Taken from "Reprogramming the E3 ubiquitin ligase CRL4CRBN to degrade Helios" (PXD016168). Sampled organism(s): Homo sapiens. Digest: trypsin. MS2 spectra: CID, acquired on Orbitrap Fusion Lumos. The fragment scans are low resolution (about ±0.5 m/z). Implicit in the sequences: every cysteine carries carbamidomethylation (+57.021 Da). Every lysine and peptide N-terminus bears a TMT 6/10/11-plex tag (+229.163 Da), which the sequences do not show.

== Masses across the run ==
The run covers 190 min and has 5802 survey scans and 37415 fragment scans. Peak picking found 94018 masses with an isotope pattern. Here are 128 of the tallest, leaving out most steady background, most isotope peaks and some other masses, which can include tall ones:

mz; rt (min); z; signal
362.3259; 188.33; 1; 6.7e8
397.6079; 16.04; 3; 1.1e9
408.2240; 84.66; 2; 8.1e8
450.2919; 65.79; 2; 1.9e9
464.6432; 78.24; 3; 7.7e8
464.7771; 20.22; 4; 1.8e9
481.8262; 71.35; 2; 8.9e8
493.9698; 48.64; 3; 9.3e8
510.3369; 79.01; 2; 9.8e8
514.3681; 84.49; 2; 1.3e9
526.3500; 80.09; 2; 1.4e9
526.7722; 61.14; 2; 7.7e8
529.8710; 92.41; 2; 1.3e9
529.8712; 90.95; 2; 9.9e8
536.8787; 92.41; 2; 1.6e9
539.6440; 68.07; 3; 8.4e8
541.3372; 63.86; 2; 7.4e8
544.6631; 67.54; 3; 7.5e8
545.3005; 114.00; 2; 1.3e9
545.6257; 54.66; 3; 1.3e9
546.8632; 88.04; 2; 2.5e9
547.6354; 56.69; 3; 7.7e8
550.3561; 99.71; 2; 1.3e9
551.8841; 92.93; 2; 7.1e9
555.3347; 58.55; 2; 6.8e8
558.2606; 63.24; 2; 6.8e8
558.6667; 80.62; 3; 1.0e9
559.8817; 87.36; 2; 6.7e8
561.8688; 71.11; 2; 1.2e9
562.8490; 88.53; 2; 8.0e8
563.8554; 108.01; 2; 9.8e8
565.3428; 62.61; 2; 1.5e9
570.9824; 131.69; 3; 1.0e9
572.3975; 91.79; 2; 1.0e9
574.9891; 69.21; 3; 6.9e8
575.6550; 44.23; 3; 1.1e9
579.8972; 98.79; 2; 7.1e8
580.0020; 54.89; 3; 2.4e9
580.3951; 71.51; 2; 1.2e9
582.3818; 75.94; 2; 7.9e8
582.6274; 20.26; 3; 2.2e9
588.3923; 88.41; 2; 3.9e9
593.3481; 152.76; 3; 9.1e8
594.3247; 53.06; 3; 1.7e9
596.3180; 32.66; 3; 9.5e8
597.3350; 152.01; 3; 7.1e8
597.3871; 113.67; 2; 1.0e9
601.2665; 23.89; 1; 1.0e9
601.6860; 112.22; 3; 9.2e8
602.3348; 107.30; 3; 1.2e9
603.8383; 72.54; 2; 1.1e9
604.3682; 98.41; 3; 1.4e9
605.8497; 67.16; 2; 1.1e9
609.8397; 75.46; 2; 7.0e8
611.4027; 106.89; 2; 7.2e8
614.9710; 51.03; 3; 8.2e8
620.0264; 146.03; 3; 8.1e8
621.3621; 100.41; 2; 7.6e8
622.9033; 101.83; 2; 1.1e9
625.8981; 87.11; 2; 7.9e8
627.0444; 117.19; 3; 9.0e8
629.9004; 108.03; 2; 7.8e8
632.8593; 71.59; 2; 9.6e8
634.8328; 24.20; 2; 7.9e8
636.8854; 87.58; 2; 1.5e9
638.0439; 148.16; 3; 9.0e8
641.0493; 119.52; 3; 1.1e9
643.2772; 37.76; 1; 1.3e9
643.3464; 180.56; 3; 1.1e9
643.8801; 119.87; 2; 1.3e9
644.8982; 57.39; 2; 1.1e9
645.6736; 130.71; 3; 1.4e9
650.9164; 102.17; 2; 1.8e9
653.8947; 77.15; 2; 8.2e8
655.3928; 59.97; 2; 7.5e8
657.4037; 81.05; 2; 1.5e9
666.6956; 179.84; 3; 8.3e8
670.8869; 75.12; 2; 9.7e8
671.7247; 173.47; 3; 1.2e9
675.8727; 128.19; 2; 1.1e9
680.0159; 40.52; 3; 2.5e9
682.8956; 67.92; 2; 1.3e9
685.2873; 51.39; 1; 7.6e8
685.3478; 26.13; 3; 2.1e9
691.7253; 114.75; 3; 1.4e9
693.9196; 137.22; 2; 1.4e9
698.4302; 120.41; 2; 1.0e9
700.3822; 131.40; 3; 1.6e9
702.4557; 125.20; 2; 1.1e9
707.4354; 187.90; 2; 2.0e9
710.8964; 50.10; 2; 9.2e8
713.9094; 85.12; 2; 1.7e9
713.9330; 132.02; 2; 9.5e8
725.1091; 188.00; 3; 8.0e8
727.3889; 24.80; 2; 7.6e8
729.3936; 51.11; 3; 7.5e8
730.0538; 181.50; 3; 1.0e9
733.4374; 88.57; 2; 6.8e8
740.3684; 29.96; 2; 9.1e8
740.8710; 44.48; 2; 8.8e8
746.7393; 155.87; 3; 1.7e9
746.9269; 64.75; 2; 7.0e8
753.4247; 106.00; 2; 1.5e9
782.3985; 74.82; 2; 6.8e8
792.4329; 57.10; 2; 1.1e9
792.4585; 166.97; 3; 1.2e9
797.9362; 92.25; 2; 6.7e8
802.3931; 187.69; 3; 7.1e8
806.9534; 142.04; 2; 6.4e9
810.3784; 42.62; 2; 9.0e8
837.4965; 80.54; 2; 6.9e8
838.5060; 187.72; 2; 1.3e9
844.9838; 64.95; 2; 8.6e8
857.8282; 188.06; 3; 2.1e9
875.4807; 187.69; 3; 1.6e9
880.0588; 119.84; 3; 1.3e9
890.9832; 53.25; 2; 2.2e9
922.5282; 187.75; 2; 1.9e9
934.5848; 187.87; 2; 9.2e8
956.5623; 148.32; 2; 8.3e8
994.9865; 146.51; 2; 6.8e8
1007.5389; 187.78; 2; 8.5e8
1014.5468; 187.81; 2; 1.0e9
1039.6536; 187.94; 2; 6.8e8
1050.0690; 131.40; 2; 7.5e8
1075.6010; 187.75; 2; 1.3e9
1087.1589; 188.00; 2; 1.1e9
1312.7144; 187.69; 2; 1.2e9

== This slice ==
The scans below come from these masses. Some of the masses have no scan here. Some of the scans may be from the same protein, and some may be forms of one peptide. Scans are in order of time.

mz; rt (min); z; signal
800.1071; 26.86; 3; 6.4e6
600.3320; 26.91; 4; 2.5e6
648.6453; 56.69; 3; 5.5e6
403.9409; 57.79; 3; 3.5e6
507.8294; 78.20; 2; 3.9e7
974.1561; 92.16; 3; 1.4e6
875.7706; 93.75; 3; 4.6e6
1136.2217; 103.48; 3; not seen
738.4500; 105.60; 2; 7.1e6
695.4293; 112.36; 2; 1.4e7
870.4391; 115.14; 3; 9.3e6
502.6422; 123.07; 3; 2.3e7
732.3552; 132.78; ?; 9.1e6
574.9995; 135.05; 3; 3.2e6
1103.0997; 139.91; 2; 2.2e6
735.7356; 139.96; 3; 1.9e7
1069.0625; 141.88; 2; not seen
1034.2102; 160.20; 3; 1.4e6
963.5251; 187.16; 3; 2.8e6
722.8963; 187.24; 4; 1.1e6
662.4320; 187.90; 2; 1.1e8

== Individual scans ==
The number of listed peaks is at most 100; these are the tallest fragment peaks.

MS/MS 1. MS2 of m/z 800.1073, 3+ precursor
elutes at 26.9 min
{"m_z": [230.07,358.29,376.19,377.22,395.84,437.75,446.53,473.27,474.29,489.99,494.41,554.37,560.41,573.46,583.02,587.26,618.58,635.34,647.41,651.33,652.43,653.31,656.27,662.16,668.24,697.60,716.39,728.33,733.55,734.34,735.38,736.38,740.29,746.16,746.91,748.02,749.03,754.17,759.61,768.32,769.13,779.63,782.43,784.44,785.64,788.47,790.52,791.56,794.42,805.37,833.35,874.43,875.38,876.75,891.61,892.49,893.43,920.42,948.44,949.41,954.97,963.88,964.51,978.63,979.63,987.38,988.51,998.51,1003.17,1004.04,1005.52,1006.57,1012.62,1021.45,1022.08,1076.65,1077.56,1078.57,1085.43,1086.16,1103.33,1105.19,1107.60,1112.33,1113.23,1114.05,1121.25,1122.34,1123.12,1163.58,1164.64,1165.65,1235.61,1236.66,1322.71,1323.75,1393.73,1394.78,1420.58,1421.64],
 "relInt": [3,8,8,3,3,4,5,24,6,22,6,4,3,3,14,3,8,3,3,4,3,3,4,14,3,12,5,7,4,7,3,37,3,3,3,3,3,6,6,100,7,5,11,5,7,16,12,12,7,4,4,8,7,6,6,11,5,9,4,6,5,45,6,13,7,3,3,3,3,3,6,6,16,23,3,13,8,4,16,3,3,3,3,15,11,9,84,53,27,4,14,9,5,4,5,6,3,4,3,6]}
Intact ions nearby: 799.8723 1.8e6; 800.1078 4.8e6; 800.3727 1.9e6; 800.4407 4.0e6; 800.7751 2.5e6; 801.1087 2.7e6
Sequences that fit:
* QDSSSASLASAGESTGKK | 0.99
From: NK-tumor recognition protein (NKTR, P30414)
Fragment annotation: y1 376.19; y2 733.55; y3 790.52; y4 891.61; y5 978.63; y5²⁺ 489.99; y6 1107.60; y7 1164.64; y8 1235.61; y9 1322.71; y9²⁺ 662.16; y10 1393.73; y10²⁺ 697.60; y14²⁺ 876.75; y15²⁺ 920.42; y16²⁺ 963.88; y17²⁺ 1021.45; b2 473.27; b3 560.41; b4 647.41; b5 734.34; b6 805.37; b7 892.49; b8 1005.52; b9 1076.65; b10 1163.58; b13 1420.58; b7-H2O 874.43; b8-NH3 988.51; y12-H2O²⁺ or b6-NH3 788.47; y1+i 377.22; b2+i 474.29; b5+i 735.38; b7+i 893.43; y5+i 979.63; b9+i 1077.56; y7+i 1165.65; y8+i 1236.66

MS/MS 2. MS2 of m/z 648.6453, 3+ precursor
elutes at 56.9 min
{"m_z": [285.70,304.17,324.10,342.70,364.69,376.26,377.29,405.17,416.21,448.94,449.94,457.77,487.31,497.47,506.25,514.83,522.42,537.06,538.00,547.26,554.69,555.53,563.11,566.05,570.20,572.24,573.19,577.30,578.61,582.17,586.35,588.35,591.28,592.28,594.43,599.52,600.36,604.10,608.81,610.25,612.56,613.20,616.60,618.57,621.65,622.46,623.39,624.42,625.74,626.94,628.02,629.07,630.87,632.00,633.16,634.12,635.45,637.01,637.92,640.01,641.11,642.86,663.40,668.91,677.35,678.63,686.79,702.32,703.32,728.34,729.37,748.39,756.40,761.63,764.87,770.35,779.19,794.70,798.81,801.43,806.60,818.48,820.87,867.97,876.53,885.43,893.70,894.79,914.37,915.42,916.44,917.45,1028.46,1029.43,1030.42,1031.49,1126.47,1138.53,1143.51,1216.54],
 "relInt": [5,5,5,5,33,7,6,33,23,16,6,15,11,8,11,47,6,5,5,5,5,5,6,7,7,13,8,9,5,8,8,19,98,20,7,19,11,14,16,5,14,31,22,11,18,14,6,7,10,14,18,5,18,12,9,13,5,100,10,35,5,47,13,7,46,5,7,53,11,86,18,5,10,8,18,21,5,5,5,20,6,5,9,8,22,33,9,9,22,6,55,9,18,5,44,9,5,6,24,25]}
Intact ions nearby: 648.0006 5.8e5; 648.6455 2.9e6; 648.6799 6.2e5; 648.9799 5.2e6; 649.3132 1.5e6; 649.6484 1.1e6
Sequences that fit:
* ADATNVN(+0.98)NWHWTER | 0.90
* ADATNVNN(+0.98)WHWTER | 0.10
From: Activator of 90 kDa heat shock protein ATPase homolog 1 (AHSA1, O95433)
Fragment annotation (best match): y2 304.17; y3 405.17; y4 591.28; y5 728.34; y5²⁺ 364.69; y6 914.37; y6²⁺ 457.77; y7 1028.46; y7²⁺ 514.83; y8 1143.51; y8²⁺ 572.24; y9²⁺ 621.65; y12²⁺ 764.87; b2 416.21; b3 487.31; b4 588.35; b5 702.32; b6 801.43; b7 916.44; b8 1030.42; b9 1216.54; b9²⁺ 608.81; b10²⁺ 677.35; b11²⁺ 770.35; b12²⁺ 820.87; b13²⁺ 885.43; y8-NH3 1126.47; b13-H2O²⁺ 876.53; p-H2O³⁺ 642.86; y4+i 592.28; b5+i 703.32; y6+i 915.42; b7+i 917.45; y7+i 1029.43; b8+i 1031.49

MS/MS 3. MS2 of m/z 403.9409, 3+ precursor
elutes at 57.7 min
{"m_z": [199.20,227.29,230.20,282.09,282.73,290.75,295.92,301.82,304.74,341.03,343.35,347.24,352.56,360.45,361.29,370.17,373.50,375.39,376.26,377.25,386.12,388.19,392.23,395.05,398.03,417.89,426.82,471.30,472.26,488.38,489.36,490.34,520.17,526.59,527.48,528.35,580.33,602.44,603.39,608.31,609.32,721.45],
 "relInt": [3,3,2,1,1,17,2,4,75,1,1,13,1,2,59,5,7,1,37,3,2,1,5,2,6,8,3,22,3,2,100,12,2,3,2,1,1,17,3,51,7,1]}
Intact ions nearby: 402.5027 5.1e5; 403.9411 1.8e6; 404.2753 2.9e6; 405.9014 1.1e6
Sequences that fit:
* AGIHIIK | 0.99
From: E3 ubiquitin-protein ligase SHPRH (SHPRH, Q149N8)
Fragment annotation: y1 376.26; y2 489.36; y3 602.44; y3²⁺ 301.82; y4²⁺ 370.17; y5²⁺ 426.82; b3 471.30; b4 608.31; b4²⁺ 304.74; b5 721.45; b5²⁺ 361.29; y1+i 377.25; b3+i 472.26; y2+i 490.34; y3+i 603.39; b4+i 609.32

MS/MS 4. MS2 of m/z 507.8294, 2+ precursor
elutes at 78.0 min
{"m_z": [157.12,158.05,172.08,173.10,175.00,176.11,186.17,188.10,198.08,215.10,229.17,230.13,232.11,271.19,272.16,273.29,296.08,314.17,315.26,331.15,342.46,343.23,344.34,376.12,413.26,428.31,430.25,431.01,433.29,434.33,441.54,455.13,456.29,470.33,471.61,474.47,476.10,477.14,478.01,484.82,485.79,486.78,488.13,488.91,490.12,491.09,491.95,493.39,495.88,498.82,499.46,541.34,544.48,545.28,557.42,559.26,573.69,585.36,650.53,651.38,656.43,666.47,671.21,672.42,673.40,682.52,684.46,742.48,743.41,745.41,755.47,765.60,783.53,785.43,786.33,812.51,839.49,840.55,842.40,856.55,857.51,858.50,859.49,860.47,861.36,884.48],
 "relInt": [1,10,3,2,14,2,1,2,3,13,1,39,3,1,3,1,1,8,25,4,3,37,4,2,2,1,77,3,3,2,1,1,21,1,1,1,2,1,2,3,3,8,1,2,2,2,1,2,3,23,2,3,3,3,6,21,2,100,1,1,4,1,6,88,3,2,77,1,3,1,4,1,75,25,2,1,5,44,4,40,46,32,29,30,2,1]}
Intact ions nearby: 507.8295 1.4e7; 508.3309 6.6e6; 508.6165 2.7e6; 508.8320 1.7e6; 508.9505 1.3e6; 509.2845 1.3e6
Sequences that fit:
* ILEVVGR | 0.99
From: DNA mismatch repair protein Mlh1 (MLH1, P40692)
Fragment annotation: y1 175.00; y2 232.11; y3 331.15; y4 430.25; y5 559.26; y6 672.42; b1 343.23; b2 456.29; b3 585.36; b4 684.46; b5 783.53; b6 840.55; y1-NH3 158.05; y2-NH3 215.10; y3-NH3 314.17; y4-NH3 413.26; y5-H2O 541.34; a1 315.26; a3 557.42; a4 656.43; a5 755.47; p-H2O²⁺ 498.82; y6+i 673.40

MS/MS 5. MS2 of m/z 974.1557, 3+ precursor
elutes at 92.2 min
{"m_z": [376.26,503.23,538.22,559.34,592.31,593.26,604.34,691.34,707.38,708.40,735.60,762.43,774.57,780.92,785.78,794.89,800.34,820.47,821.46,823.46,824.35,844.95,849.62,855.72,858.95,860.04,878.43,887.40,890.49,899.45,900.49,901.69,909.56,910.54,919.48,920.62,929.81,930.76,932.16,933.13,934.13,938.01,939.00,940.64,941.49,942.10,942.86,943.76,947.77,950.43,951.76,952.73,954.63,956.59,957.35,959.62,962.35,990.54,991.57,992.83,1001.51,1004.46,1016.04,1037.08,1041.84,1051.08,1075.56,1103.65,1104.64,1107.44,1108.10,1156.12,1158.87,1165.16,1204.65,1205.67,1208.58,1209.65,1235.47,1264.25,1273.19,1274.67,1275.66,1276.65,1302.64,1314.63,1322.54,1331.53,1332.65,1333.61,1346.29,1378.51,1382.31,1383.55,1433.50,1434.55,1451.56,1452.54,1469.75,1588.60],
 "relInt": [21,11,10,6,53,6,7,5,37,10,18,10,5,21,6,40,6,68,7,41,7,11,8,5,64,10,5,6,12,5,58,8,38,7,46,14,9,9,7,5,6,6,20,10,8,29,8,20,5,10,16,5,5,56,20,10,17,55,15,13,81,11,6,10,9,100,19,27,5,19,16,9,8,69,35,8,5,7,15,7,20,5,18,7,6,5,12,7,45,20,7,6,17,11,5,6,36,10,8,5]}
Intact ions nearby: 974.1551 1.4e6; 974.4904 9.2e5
Sequences that fit:
* SWTSAQNACSEHGATLAVIDSEK | 0.99
From: Early activation antigen CD69 (CD69, Q07108)
Fragment annotation: y1 376.26; y3 592.31; y4 707.38; y5 820.47; y6 919.48; y7 990.54; y8 1103.65; y9 1204.65; y10 1275.66; y11 1332.65; y12 1469.75; y12²⁺ 735.60; y17²⁺ 1016.04; y21²⁺ 1209.65; y22²⁺ 1302.64; b2 503.23; b3 604.34; b4 691.34; b5 762.43; b6 890.49; b7 1004.46; b8 1075.56; b8²⁺ 538.22; b9 1235.47; b10 1322.54; b11 1451.56; b12 1588.60; b12²⁺ 794.89; b13²⁺ 823.46; b14²⁺ 858.95; b15²⁺ 909.56; b17²⁺ 1001.51; b18²⁺ 1051.08; b19²⁺ 1107.44; b20²⁺ 1165.16; b21²⁺ 1208.58; b22²⁺ 1273.19; b11-NH3 1434.55; b12-H2O²⁺ 785.78; b15-H2O²⁺ 900.49; b20-H2O²⁺ 1156.12; b22-H2O²⁺ 1264.25; y3+i 593.26; y4+i 708.40; y5+i 821.46; y6+i 920.62; y7+i 991.57; y8+i 1104.64; y9+i 1205.67; y10+i 1276.65; y11+i 1333.61; b11+i 1452.54

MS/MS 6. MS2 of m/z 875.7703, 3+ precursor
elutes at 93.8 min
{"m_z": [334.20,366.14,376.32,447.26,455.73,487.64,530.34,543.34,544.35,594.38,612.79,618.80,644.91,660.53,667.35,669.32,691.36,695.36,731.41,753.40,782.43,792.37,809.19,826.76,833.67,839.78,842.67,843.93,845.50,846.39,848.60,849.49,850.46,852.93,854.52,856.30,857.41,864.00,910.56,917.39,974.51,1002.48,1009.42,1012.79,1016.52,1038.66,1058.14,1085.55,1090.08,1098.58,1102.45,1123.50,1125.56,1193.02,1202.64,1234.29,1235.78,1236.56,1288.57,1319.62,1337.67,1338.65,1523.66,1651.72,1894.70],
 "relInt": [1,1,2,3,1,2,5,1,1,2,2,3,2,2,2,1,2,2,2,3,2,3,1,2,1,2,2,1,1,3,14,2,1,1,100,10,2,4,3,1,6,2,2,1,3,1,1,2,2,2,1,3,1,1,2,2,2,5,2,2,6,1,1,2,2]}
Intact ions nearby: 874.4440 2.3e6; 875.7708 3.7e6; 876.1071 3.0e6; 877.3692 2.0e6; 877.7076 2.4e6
Sequences that fit:
* TVNFTGCNLTWQGADHM(+15.99)AK | 0.99
From: Centrosomal protein of 78 kDa (CEP78, Q5JTW2)
Fragment annotation: y2 447.26; y3 594.38; y5 846.39; y7 974.51; y9 1288.57; y9²⁺ 644.91; y10²⁺ 695.36; b4 691.36; b5 792.37; b7 1009.42; b8 1123.50; b9 1236.56; b9²⁺ 618.80; b10 1337.67; b11 1523.66; b12 1651.72; b13²⁺ 854.52; b15 1894.70; b16²⁺ 1016.52; b11-H2O²⁺ 753.40; b10+i 1338.65

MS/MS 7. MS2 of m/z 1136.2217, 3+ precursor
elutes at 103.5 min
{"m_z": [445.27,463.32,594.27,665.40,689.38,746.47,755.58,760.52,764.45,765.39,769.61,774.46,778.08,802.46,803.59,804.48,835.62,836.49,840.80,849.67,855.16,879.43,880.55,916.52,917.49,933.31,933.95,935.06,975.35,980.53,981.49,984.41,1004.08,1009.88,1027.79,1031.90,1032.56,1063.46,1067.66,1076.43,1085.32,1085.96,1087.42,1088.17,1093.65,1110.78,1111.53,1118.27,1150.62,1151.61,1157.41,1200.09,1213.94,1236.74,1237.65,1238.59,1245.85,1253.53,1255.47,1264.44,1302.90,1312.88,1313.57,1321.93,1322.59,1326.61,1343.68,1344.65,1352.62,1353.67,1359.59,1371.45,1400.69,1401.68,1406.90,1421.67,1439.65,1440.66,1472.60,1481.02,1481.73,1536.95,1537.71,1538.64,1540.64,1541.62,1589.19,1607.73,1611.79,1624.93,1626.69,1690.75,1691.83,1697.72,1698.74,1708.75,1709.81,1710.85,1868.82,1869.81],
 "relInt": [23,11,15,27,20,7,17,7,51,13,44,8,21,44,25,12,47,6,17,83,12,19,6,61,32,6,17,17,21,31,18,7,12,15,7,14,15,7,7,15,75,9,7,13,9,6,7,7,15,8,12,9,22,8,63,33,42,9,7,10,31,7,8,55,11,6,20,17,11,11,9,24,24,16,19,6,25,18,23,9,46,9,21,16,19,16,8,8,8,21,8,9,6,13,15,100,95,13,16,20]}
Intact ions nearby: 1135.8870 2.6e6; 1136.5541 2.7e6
Sequences that fit:
* SQPFIN(+0.98)PDSQGHCPATSDSGITDVAMSK | 0.45
* SQPFINPDSQ(+0.98)GHCPATSDSGITDVAMSK | 0.35
* SQPFINPDSQGHCPATSDSGITDVAMSK via the M+1 peak | 0.05
From: E3 ubiquitin-protein ligase SHPRH (SHPRH, Q149N8)
Fragment annotation (best match): y2 463.32; y3 594.27; y4 665.40; y5 764.45; y6 879.43; y7 980.53; y8 1093.65; y9 1150.62; y10 1237.65; y11 1352.62; y12 1439.65; y13 1540.64; y14 1611.79; y15 1708.75; y15²⁺ 855.16; y16 1868.82; y18²⁺ 1031.90; y22²⁺ 1245.85; y23²⁺ 1302.90; y24²⁺ 1359.59; y26²⁺ 1481.73; b2 445.27; b4 689.38; b5 802.46; b13 1698.74; b15²⁺ 933.95; b16²⁺ 984.41; b18²⁺ 1085.32; b20²⁺ 1157.41; b21²⁺ 1213.94; b22²⁺ 1264.44; b23²⁺ 1321.93; y5-H2O 746.47; y12-H2O 1421.67; y22-H2O²⁺ 1236.74; b8-H2O 1111.53; b10-H2O 1326.61; a5 774.46; b26²⁺ or y26-H2O²⁺ 1472.60; y5+i 765.39; b5+i 803.59; y6+i 880.55; y7+i 981.49; y9+i 1151.61; y10+i 1238.59; y11+i 1353.67; y12+i 1440.66; y13+i 1541.62; y15+i 1709.81; y16+i 1869.81

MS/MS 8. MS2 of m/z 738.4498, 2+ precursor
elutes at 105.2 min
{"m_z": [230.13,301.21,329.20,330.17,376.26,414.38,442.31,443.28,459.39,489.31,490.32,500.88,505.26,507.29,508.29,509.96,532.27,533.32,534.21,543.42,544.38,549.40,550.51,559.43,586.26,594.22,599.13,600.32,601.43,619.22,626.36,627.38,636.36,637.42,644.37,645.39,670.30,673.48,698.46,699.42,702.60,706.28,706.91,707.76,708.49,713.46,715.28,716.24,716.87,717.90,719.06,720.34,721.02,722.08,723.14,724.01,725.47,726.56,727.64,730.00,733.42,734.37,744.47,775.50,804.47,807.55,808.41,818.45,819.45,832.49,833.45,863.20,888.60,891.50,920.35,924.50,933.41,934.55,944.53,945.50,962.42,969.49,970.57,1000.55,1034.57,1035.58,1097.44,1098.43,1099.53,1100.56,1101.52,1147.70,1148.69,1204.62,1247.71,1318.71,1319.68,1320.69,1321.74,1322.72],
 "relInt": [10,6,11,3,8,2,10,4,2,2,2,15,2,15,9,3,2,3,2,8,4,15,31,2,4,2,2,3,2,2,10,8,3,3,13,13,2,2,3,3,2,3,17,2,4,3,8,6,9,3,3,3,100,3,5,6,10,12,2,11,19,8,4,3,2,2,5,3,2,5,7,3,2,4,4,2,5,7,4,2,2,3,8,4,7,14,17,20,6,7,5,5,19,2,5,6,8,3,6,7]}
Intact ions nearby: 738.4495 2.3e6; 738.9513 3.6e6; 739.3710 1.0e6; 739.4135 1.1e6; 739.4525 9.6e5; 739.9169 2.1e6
Sequences that fit:
* VLTTVPEMK | 0.99
From: NK-tumor recognition protein (NKTR, P30414)
Fragment annotation: y1 376.26; y2 507.29; y3 636.36; y4 733.42; y5 832.49; y6 933.41; y7 1034.57; y8 1147.70; b1 329.20; b2 442.31; b3 543.42; b4 644.37; b7 969.49; b8 1100.56; y2-H2O 489.31; y2-NH3 490.32; b4-H2O 626.36; b5-H2O 725.47; a1 301.21; a2 414.38; b2+i 443.28; y4+i 734.37; b8+i 1101.52

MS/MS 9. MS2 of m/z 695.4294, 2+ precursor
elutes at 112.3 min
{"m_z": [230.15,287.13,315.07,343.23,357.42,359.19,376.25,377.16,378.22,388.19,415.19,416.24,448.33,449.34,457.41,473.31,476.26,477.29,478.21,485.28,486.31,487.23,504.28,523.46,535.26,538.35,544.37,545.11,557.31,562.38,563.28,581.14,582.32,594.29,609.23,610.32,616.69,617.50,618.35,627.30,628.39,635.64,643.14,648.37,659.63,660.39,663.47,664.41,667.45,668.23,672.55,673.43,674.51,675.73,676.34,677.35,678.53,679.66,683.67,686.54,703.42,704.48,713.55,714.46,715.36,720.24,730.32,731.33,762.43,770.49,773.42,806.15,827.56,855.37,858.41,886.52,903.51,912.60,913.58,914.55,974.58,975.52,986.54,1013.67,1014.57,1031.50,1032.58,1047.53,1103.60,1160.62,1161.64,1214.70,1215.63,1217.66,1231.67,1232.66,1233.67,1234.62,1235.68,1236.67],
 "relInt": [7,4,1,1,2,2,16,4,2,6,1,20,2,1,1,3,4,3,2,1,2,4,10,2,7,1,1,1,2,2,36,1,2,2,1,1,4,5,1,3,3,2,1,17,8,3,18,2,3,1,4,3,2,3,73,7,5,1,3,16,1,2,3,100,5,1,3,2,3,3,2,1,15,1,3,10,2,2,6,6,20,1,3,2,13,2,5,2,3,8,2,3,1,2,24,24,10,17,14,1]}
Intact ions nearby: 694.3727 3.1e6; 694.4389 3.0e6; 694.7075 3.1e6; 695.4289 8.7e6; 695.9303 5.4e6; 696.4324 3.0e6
Sequences that fit:
* GEFLPLQK | 0.99
From: E3 ubiquitin-protein ligase SHPRH (SHPRH, Q149N8)
Fragment annotation: y1 376.25; y2 504.28; y3 617.50; y4 714.46; y5 827.56; y6 974.58; y7 1103.60; b1 287.13; b2 416.24; b3 563.28; b4 676.34; b5 773.42; b6 886.52; b7 1014.57; y2-NH3 487.23; a2 388.19; a3 535.26; a4 648.37; a7 986.54; p-H2O²⁺ 686.54; y1+i 377.16; y3+i 618.35; b4+i 677.35; y4+i 715.36; y6+i 975.52

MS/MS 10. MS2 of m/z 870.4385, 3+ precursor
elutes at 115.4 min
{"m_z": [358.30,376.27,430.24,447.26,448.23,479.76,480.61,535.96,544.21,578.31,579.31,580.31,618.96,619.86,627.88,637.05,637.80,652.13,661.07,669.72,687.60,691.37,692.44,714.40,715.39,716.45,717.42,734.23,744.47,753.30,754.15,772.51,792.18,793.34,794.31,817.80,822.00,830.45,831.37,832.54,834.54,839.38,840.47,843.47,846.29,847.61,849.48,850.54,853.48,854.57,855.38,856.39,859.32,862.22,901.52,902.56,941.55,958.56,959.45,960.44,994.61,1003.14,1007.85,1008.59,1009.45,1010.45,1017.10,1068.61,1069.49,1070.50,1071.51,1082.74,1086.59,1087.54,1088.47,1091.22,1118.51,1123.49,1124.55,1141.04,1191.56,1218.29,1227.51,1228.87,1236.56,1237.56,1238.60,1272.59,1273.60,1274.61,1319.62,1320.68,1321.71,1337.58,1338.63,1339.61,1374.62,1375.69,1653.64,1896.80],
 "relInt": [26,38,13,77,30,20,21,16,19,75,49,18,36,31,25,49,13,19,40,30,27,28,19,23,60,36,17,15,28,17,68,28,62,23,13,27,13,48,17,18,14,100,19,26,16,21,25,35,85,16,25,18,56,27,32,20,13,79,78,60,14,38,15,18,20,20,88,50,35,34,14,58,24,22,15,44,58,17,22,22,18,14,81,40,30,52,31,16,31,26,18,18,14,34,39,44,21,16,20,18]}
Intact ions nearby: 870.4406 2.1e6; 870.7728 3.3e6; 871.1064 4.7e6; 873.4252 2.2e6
Relative to scan 6, the neutral mass is about 16.00 Da lighter. Shared peaks include scan 6's b4, b7, b8, b9, b9²⁺, b10 and y2. Shifted by that mass, divided by the ion's charge: that scan's y3 to 578.31, y5 to 830.45, y7 to 958.56, y9 to 1272.59, y9²⁺ to 637.05.
Sequences that fit:
* TVNFTGCNLTWQGADHMAK | 0.99
From: Centrosomal protein of 78 kDa (CEP78, Q5JTW2)
Fragment annotation: y1 376.27; y2 447.26; y3 578.31; y4 715.39; y5 830.45; y6 901.52; y7 958.56; y7²⁺ 479.76; y8 1086.59; y9 1272.59; y9²⁺ 637.05; y10²⁺ 687.60; b2 430.24; b3 544.21; b4 691.37; b6 849.48; b7 1009.45; b8 1123.49; b9 1236.56; b9²⁺ 618.96; b10 1337.58; b10²⁺ 669.72; b13²⁺ 855.38; y9-H2O²⁺ 627.88; b10-H2O 1319.62; b11-H2O²⁺ 753.30; y4²⁺ or y1-H2O 358.30; y2+i 448.23; y4+i 716.45; y5+i 831.37; y6+i 902.56

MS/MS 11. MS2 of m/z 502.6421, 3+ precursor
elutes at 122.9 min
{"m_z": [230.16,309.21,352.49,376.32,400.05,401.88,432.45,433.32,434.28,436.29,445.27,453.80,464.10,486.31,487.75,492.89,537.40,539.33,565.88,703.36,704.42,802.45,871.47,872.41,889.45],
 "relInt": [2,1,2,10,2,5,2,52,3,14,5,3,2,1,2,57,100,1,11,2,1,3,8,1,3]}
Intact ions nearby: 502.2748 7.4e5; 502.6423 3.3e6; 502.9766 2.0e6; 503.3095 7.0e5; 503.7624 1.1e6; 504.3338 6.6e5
Sequences that fit:
* SCILVSIAGK | 0.99
From: Integrator complex subunit 11 (INTS11, Q5TA45)
Fragment annotation: y1 376.32; y2 433.32; y5 704.42; b4 703.36; b5 802.45; b5²⁺ 401.88; b6 889.45; b6²⁺ 445.27; b8²⁺ 537.40; b9²⁺ 565.88; b6-H2O 871.47; b6-H2O²⁺ 436.29; b7-H2O²⁺ 492.89; y2+i 434.28; b6-H2O+i 872.41

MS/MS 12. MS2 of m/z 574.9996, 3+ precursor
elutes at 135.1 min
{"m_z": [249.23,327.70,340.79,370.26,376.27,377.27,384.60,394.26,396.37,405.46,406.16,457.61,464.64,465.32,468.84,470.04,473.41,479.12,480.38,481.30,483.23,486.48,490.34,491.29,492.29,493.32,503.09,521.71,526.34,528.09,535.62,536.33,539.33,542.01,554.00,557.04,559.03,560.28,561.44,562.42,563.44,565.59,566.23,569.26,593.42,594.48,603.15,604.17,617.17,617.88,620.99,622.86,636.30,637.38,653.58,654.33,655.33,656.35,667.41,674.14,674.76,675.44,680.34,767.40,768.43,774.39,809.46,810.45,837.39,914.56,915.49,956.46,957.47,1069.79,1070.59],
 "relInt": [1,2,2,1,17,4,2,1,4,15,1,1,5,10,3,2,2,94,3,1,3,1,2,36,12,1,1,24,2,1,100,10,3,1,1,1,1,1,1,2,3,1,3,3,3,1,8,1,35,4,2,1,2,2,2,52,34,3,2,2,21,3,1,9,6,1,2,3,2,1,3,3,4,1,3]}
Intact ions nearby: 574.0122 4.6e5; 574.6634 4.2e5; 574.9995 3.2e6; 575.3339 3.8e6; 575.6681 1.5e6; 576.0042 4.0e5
Sequences that fit:
* LHISEFLYDK | 0.99
From: Putative ATP-dependent RNA helicase DHX57 (DHX57, Q6P158)
Fragment annotation: y1 376.27; y2 491.29; y3 654.33; y3²⁺ 327.70; y4 767.40; y7²⁺ 566.23; b2 480.38; b3 593.42; b5²⁺ 405.46; b6 956.46; b6²⁺ 479.12; b7²⁺ 535.62; b8²⁺ 617.17; b9²⁺ 674.76; y3-H2O 636.30; b5-H2O²⁺ 396.37; y1+i 377.27; y2+i 492.29; b3+i 594.48

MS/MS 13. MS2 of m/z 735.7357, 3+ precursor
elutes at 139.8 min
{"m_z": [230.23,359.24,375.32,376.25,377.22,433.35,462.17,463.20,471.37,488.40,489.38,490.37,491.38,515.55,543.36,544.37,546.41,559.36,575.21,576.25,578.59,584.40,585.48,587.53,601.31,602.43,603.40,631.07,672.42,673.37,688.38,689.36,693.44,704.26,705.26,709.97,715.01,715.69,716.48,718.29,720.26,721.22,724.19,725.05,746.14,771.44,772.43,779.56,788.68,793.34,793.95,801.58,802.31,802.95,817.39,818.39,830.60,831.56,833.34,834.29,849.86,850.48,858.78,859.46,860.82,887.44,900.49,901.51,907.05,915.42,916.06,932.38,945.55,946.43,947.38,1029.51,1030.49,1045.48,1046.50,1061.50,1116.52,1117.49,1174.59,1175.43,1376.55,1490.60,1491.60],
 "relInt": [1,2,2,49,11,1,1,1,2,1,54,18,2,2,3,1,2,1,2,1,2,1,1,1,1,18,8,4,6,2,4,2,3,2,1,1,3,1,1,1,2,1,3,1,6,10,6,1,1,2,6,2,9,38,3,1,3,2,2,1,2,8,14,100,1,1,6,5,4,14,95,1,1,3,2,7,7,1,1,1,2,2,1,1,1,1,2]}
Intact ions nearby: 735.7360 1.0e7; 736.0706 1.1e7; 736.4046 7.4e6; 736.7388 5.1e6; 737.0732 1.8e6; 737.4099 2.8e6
Sequences that fit:
* EALEVEESGSDDLLIK | 0.99
From: E3 ubiquitin-protein ligase Praja-2 (PJA2, O43164)
Fragment annotation: y1 376.25; y2 489.38; y3 602.43; y5 830.60; b3 543.36; b4 672.42; b5 771.44; b6 900.49; b7 1029.51; b8 1116.52; b10²⁺ 631.07; b11²⁺ 688.38; b13²⁺ 802.31; b14²⁺ 858.78; b15²⁺ 915.42; y1+i 377.22; y2+i 490.37; y3+i 603.40; b4+i 673.37; b5+i 772.43; y5+i 831.56

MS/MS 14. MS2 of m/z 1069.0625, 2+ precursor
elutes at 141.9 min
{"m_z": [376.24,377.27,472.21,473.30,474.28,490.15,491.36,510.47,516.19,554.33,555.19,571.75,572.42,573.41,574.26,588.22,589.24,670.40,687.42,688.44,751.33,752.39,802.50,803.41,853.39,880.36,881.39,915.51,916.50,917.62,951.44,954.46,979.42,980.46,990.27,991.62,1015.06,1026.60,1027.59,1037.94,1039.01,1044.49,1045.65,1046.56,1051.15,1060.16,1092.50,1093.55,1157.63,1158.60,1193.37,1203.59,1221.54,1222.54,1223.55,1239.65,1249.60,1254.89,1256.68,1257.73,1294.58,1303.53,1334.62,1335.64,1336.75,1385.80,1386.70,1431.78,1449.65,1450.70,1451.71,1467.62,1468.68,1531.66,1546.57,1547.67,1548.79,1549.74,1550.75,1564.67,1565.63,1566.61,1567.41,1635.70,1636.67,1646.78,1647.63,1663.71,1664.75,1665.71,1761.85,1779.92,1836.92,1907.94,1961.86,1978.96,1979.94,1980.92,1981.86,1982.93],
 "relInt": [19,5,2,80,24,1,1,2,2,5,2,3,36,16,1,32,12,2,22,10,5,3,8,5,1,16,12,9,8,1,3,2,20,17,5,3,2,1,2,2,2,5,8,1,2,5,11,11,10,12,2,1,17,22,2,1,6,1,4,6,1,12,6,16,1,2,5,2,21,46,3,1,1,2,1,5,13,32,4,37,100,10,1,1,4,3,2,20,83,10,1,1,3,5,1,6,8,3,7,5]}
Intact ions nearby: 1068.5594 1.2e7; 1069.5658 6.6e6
Sequences that fit:
* AGDDYEVLELDDVPK via the M+1 peak | 0.99
From: E3 ubiquitin-protein ligase Praja-2 (PJA2, O43164)
Fragment annotation: y1 376.24; y2 473.30; y3 572.42; y4 687.42; y5 802.50; y6 915.51; y7 1044.49; y8 1157.63; y9 1256.68; y10 1385.80; y11 1548.79; b4 588.22; b5 751.33; b6 880.36; b7 979.42; b8 1092.50; b9 1221.54; b10 1334.62; b11 1449.65; b12 1564.67; b13 1663.71; y3-H2O 554.33; b9-H2O 1203.59; b12-NH3 1547.67; a7 951.44; y1+i 377.27; y2+i 474.28; y3-H2O+i 555.19; y3+i 573.41; b4+i 589.24; y4+i 688.44; b5+i 752.39; y5+i 803.41; b6+i 881.39

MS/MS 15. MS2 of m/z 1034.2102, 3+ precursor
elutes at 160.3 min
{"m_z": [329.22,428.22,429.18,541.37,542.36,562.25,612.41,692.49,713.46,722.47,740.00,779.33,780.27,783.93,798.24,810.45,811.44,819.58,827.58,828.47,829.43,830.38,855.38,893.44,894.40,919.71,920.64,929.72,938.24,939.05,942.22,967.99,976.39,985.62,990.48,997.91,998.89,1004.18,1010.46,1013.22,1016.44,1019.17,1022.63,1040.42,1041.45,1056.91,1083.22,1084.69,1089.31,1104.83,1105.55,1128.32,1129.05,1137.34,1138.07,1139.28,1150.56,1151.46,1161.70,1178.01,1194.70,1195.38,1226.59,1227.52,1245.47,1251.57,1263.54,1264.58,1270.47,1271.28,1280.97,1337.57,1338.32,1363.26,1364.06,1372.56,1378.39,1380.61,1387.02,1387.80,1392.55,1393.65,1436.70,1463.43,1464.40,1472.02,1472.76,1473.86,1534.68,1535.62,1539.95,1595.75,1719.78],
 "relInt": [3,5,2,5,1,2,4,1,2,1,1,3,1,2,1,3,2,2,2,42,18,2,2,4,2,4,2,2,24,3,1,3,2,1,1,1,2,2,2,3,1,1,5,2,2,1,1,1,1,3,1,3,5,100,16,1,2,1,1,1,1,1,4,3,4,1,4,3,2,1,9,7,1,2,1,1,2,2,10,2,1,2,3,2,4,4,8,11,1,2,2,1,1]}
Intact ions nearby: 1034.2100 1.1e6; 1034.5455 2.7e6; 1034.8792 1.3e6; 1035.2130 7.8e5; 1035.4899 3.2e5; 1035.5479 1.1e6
Sequences that fit:
* VVLATDPDADRLAAAELQENGCWK | 0.99
From: Glucose 1,6-bisphosphate synthase (PGM2L1, Q6PCE3)
Fragment annotation: y4 779.33; y5 893.44; y8 1263.54; y14²⁺ 938.24; y18²⁺ 1137.34; y21²⁺ 1280.97; y23²⁺ 1387.02; b1 329.22; b2 428.22; b3 541.37; b4 612.41; b5 713.46; b6 828.47; b10 1226.59; b16²⁺ 919.71; b19²⁺ 1104.83; b2+i 429.18; b3+i 542.36; y4+i 780.27; b6+i 829.43; y5+i 894.40; b10+i 1227.52; y8+i 1264.58

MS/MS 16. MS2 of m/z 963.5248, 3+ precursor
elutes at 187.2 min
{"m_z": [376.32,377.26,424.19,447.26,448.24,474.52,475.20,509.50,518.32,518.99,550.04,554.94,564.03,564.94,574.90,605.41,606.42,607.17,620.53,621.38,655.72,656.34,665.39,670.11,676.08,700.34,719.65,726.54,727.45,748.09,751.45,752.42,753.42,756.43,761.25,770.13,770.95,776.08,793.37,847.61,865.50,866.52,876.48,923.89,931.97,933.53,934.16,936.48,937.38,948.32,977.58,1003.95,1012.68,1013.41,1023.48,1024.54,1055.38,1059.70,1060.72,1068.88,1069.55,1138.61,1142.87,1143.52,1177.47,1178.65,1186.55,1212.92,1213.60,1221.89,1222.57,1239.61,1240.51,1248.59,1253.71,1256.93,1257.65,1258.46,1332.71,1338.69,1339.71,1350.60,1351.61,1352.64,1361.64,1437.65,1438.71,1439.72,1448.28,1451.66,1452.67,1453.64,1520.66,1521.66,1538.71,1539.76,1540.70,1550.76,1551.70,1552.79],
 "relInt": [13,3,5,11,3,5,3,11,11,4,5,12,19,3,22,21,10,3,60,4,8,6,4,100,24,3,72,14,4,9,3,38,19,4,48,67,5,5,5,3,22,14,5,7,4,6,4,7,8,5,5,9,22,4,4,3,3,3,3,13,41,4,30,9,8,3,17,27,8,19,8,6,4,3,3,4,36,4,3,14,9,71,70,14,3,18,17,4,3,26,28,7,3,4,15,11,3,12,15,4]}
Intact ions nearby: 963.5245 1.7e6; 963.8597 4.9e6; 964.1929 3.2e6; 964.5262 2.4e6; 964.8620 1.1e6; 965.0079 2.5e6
Sequences that fit:
* GHQLSITCLVVTPDDSAIFSAAK | 0.99
From: U3 small nucleolar RNA-interacting protein 2 (RRP9, O43818)
Fragment annotation: y1 376.32; y2 447.26; y3 518.32; y4 605.41; y7 936.48; y8 1023.48; y9 1138.61; y10 1253.71; y11 1350.60; y11²⁺ 676.08; y12 1451.66; y12²⁺ 726.54; y13 1550.76; y13²⁺ 776.08; b2 424.19; b4 665.39; b8²⁺ 564.03; b9 1239.61; b9²⁺ 620.53; b10 1338.69; b10²⁺ 670.11; b11 1437.65; b11²⁺ 719.65; b12 1538.71; b12²⁺ 770.13; b15²⁺ 933.53; b19²⁺ 1142.87; b20²⁺ 1186.55; b21²⁺ 1221.89; y11-H2O 1332.71; y5 or b5 752.42; y6 or b6 865.50; y17²⁺ or b17²⁺ 1012.68; y18²⁺ or b18²⁺ 1068.88; y1+i 377.26; y2+i 448.24; y4+i 606.42; y8+i 1024.54; b9+i 1240.51; b10+i 1339.71; y11+i 1351.61; b11+i 1438.71; y12+i 1452.67; b12+i 1539.76

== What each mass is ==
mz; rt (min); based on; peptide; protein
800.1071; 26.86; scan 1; QDSSSASLASAGESTGKK; NKTR
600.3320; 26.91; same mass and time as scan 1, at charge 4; QDSSSASLASAGESTGKK; NKTR
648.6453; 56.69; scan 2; ADATNVN(+0.98)NWHWTER (site uncertain); AHSA1
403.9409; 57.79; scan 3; AGIHIIK; SHPRH
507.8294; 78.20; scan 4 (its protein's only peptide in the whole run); ILEVVGR; MLH1 (rests on one peptide)
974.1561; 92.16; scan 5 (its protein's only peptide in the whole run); SWTSAQNACSEHGATLAVIDSEK; CD69 (rests on one peptide)
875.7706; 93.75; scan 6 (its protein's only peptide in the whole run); TVNFTGCNLTWQGADHM(+15.99)AK; CEP78 (rests on one peptide)
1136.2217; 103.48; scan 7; SQPFIN(+0.98)PDSQGHCPATSDSGITDVAMSK (uncertain); SHPRH
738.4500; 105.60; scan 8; VLTTVPEMK; NKTR
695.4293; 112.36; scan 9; GEFLPLQK; SHPRH
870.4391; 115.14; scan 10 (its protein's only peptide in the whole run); TVNFTGCNLTWQGADHMAK; CEP78 (rests on one peptide)
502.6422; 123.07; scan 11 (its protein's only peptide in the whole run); SCILVSIAGK; INTS11 (rests on one peptide)
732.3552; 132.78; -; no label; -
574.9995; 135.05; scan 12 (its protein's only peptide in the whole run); LHISEFLYDK; DHX57 (rests on one peptide)
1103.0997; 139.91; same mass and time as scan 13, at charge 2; EALEVEESGSDDLLIK; PJA2
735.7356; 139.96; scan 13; EALEVEESGSDDLLIK; PJA2
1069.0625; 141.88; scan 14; AGDDYEVLELDDVPK via the M+1 peak; PJA2
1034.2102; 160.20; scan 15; VVLATDPDADRLAAAELQENGCWK; PGM2L1
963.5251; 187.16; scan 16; GHQLSITCLVVTPDDSAIFSAAK; RRP9
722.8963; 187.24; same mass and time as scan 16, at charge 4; GHQLSITCLVVTPDDSAIFSAAK; RRP9
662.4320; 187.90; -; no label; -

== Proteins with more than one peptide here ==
- Scans 1 and 8: 2 peptides of NK-tumor recognition protein (NKTR, P30414). These scans cover residues 1194-1211 and 1250-1258 of its 1462 residues.
- Scans 3, 7 and 9: 3 peptides of E3 ubiquitin-protein ligase SHPRH (SHPRH, Q149N8). These scans cover residues 589-616, 989-996 and 1031-1037 of its 1683 residues.
- Scans 13 and 14: 2 peptides of E3 ubiquitin-protein ligase Praja-2 (PJA2, O43164). These scans cover residues 59-73 and 348-363 of its 708 residues.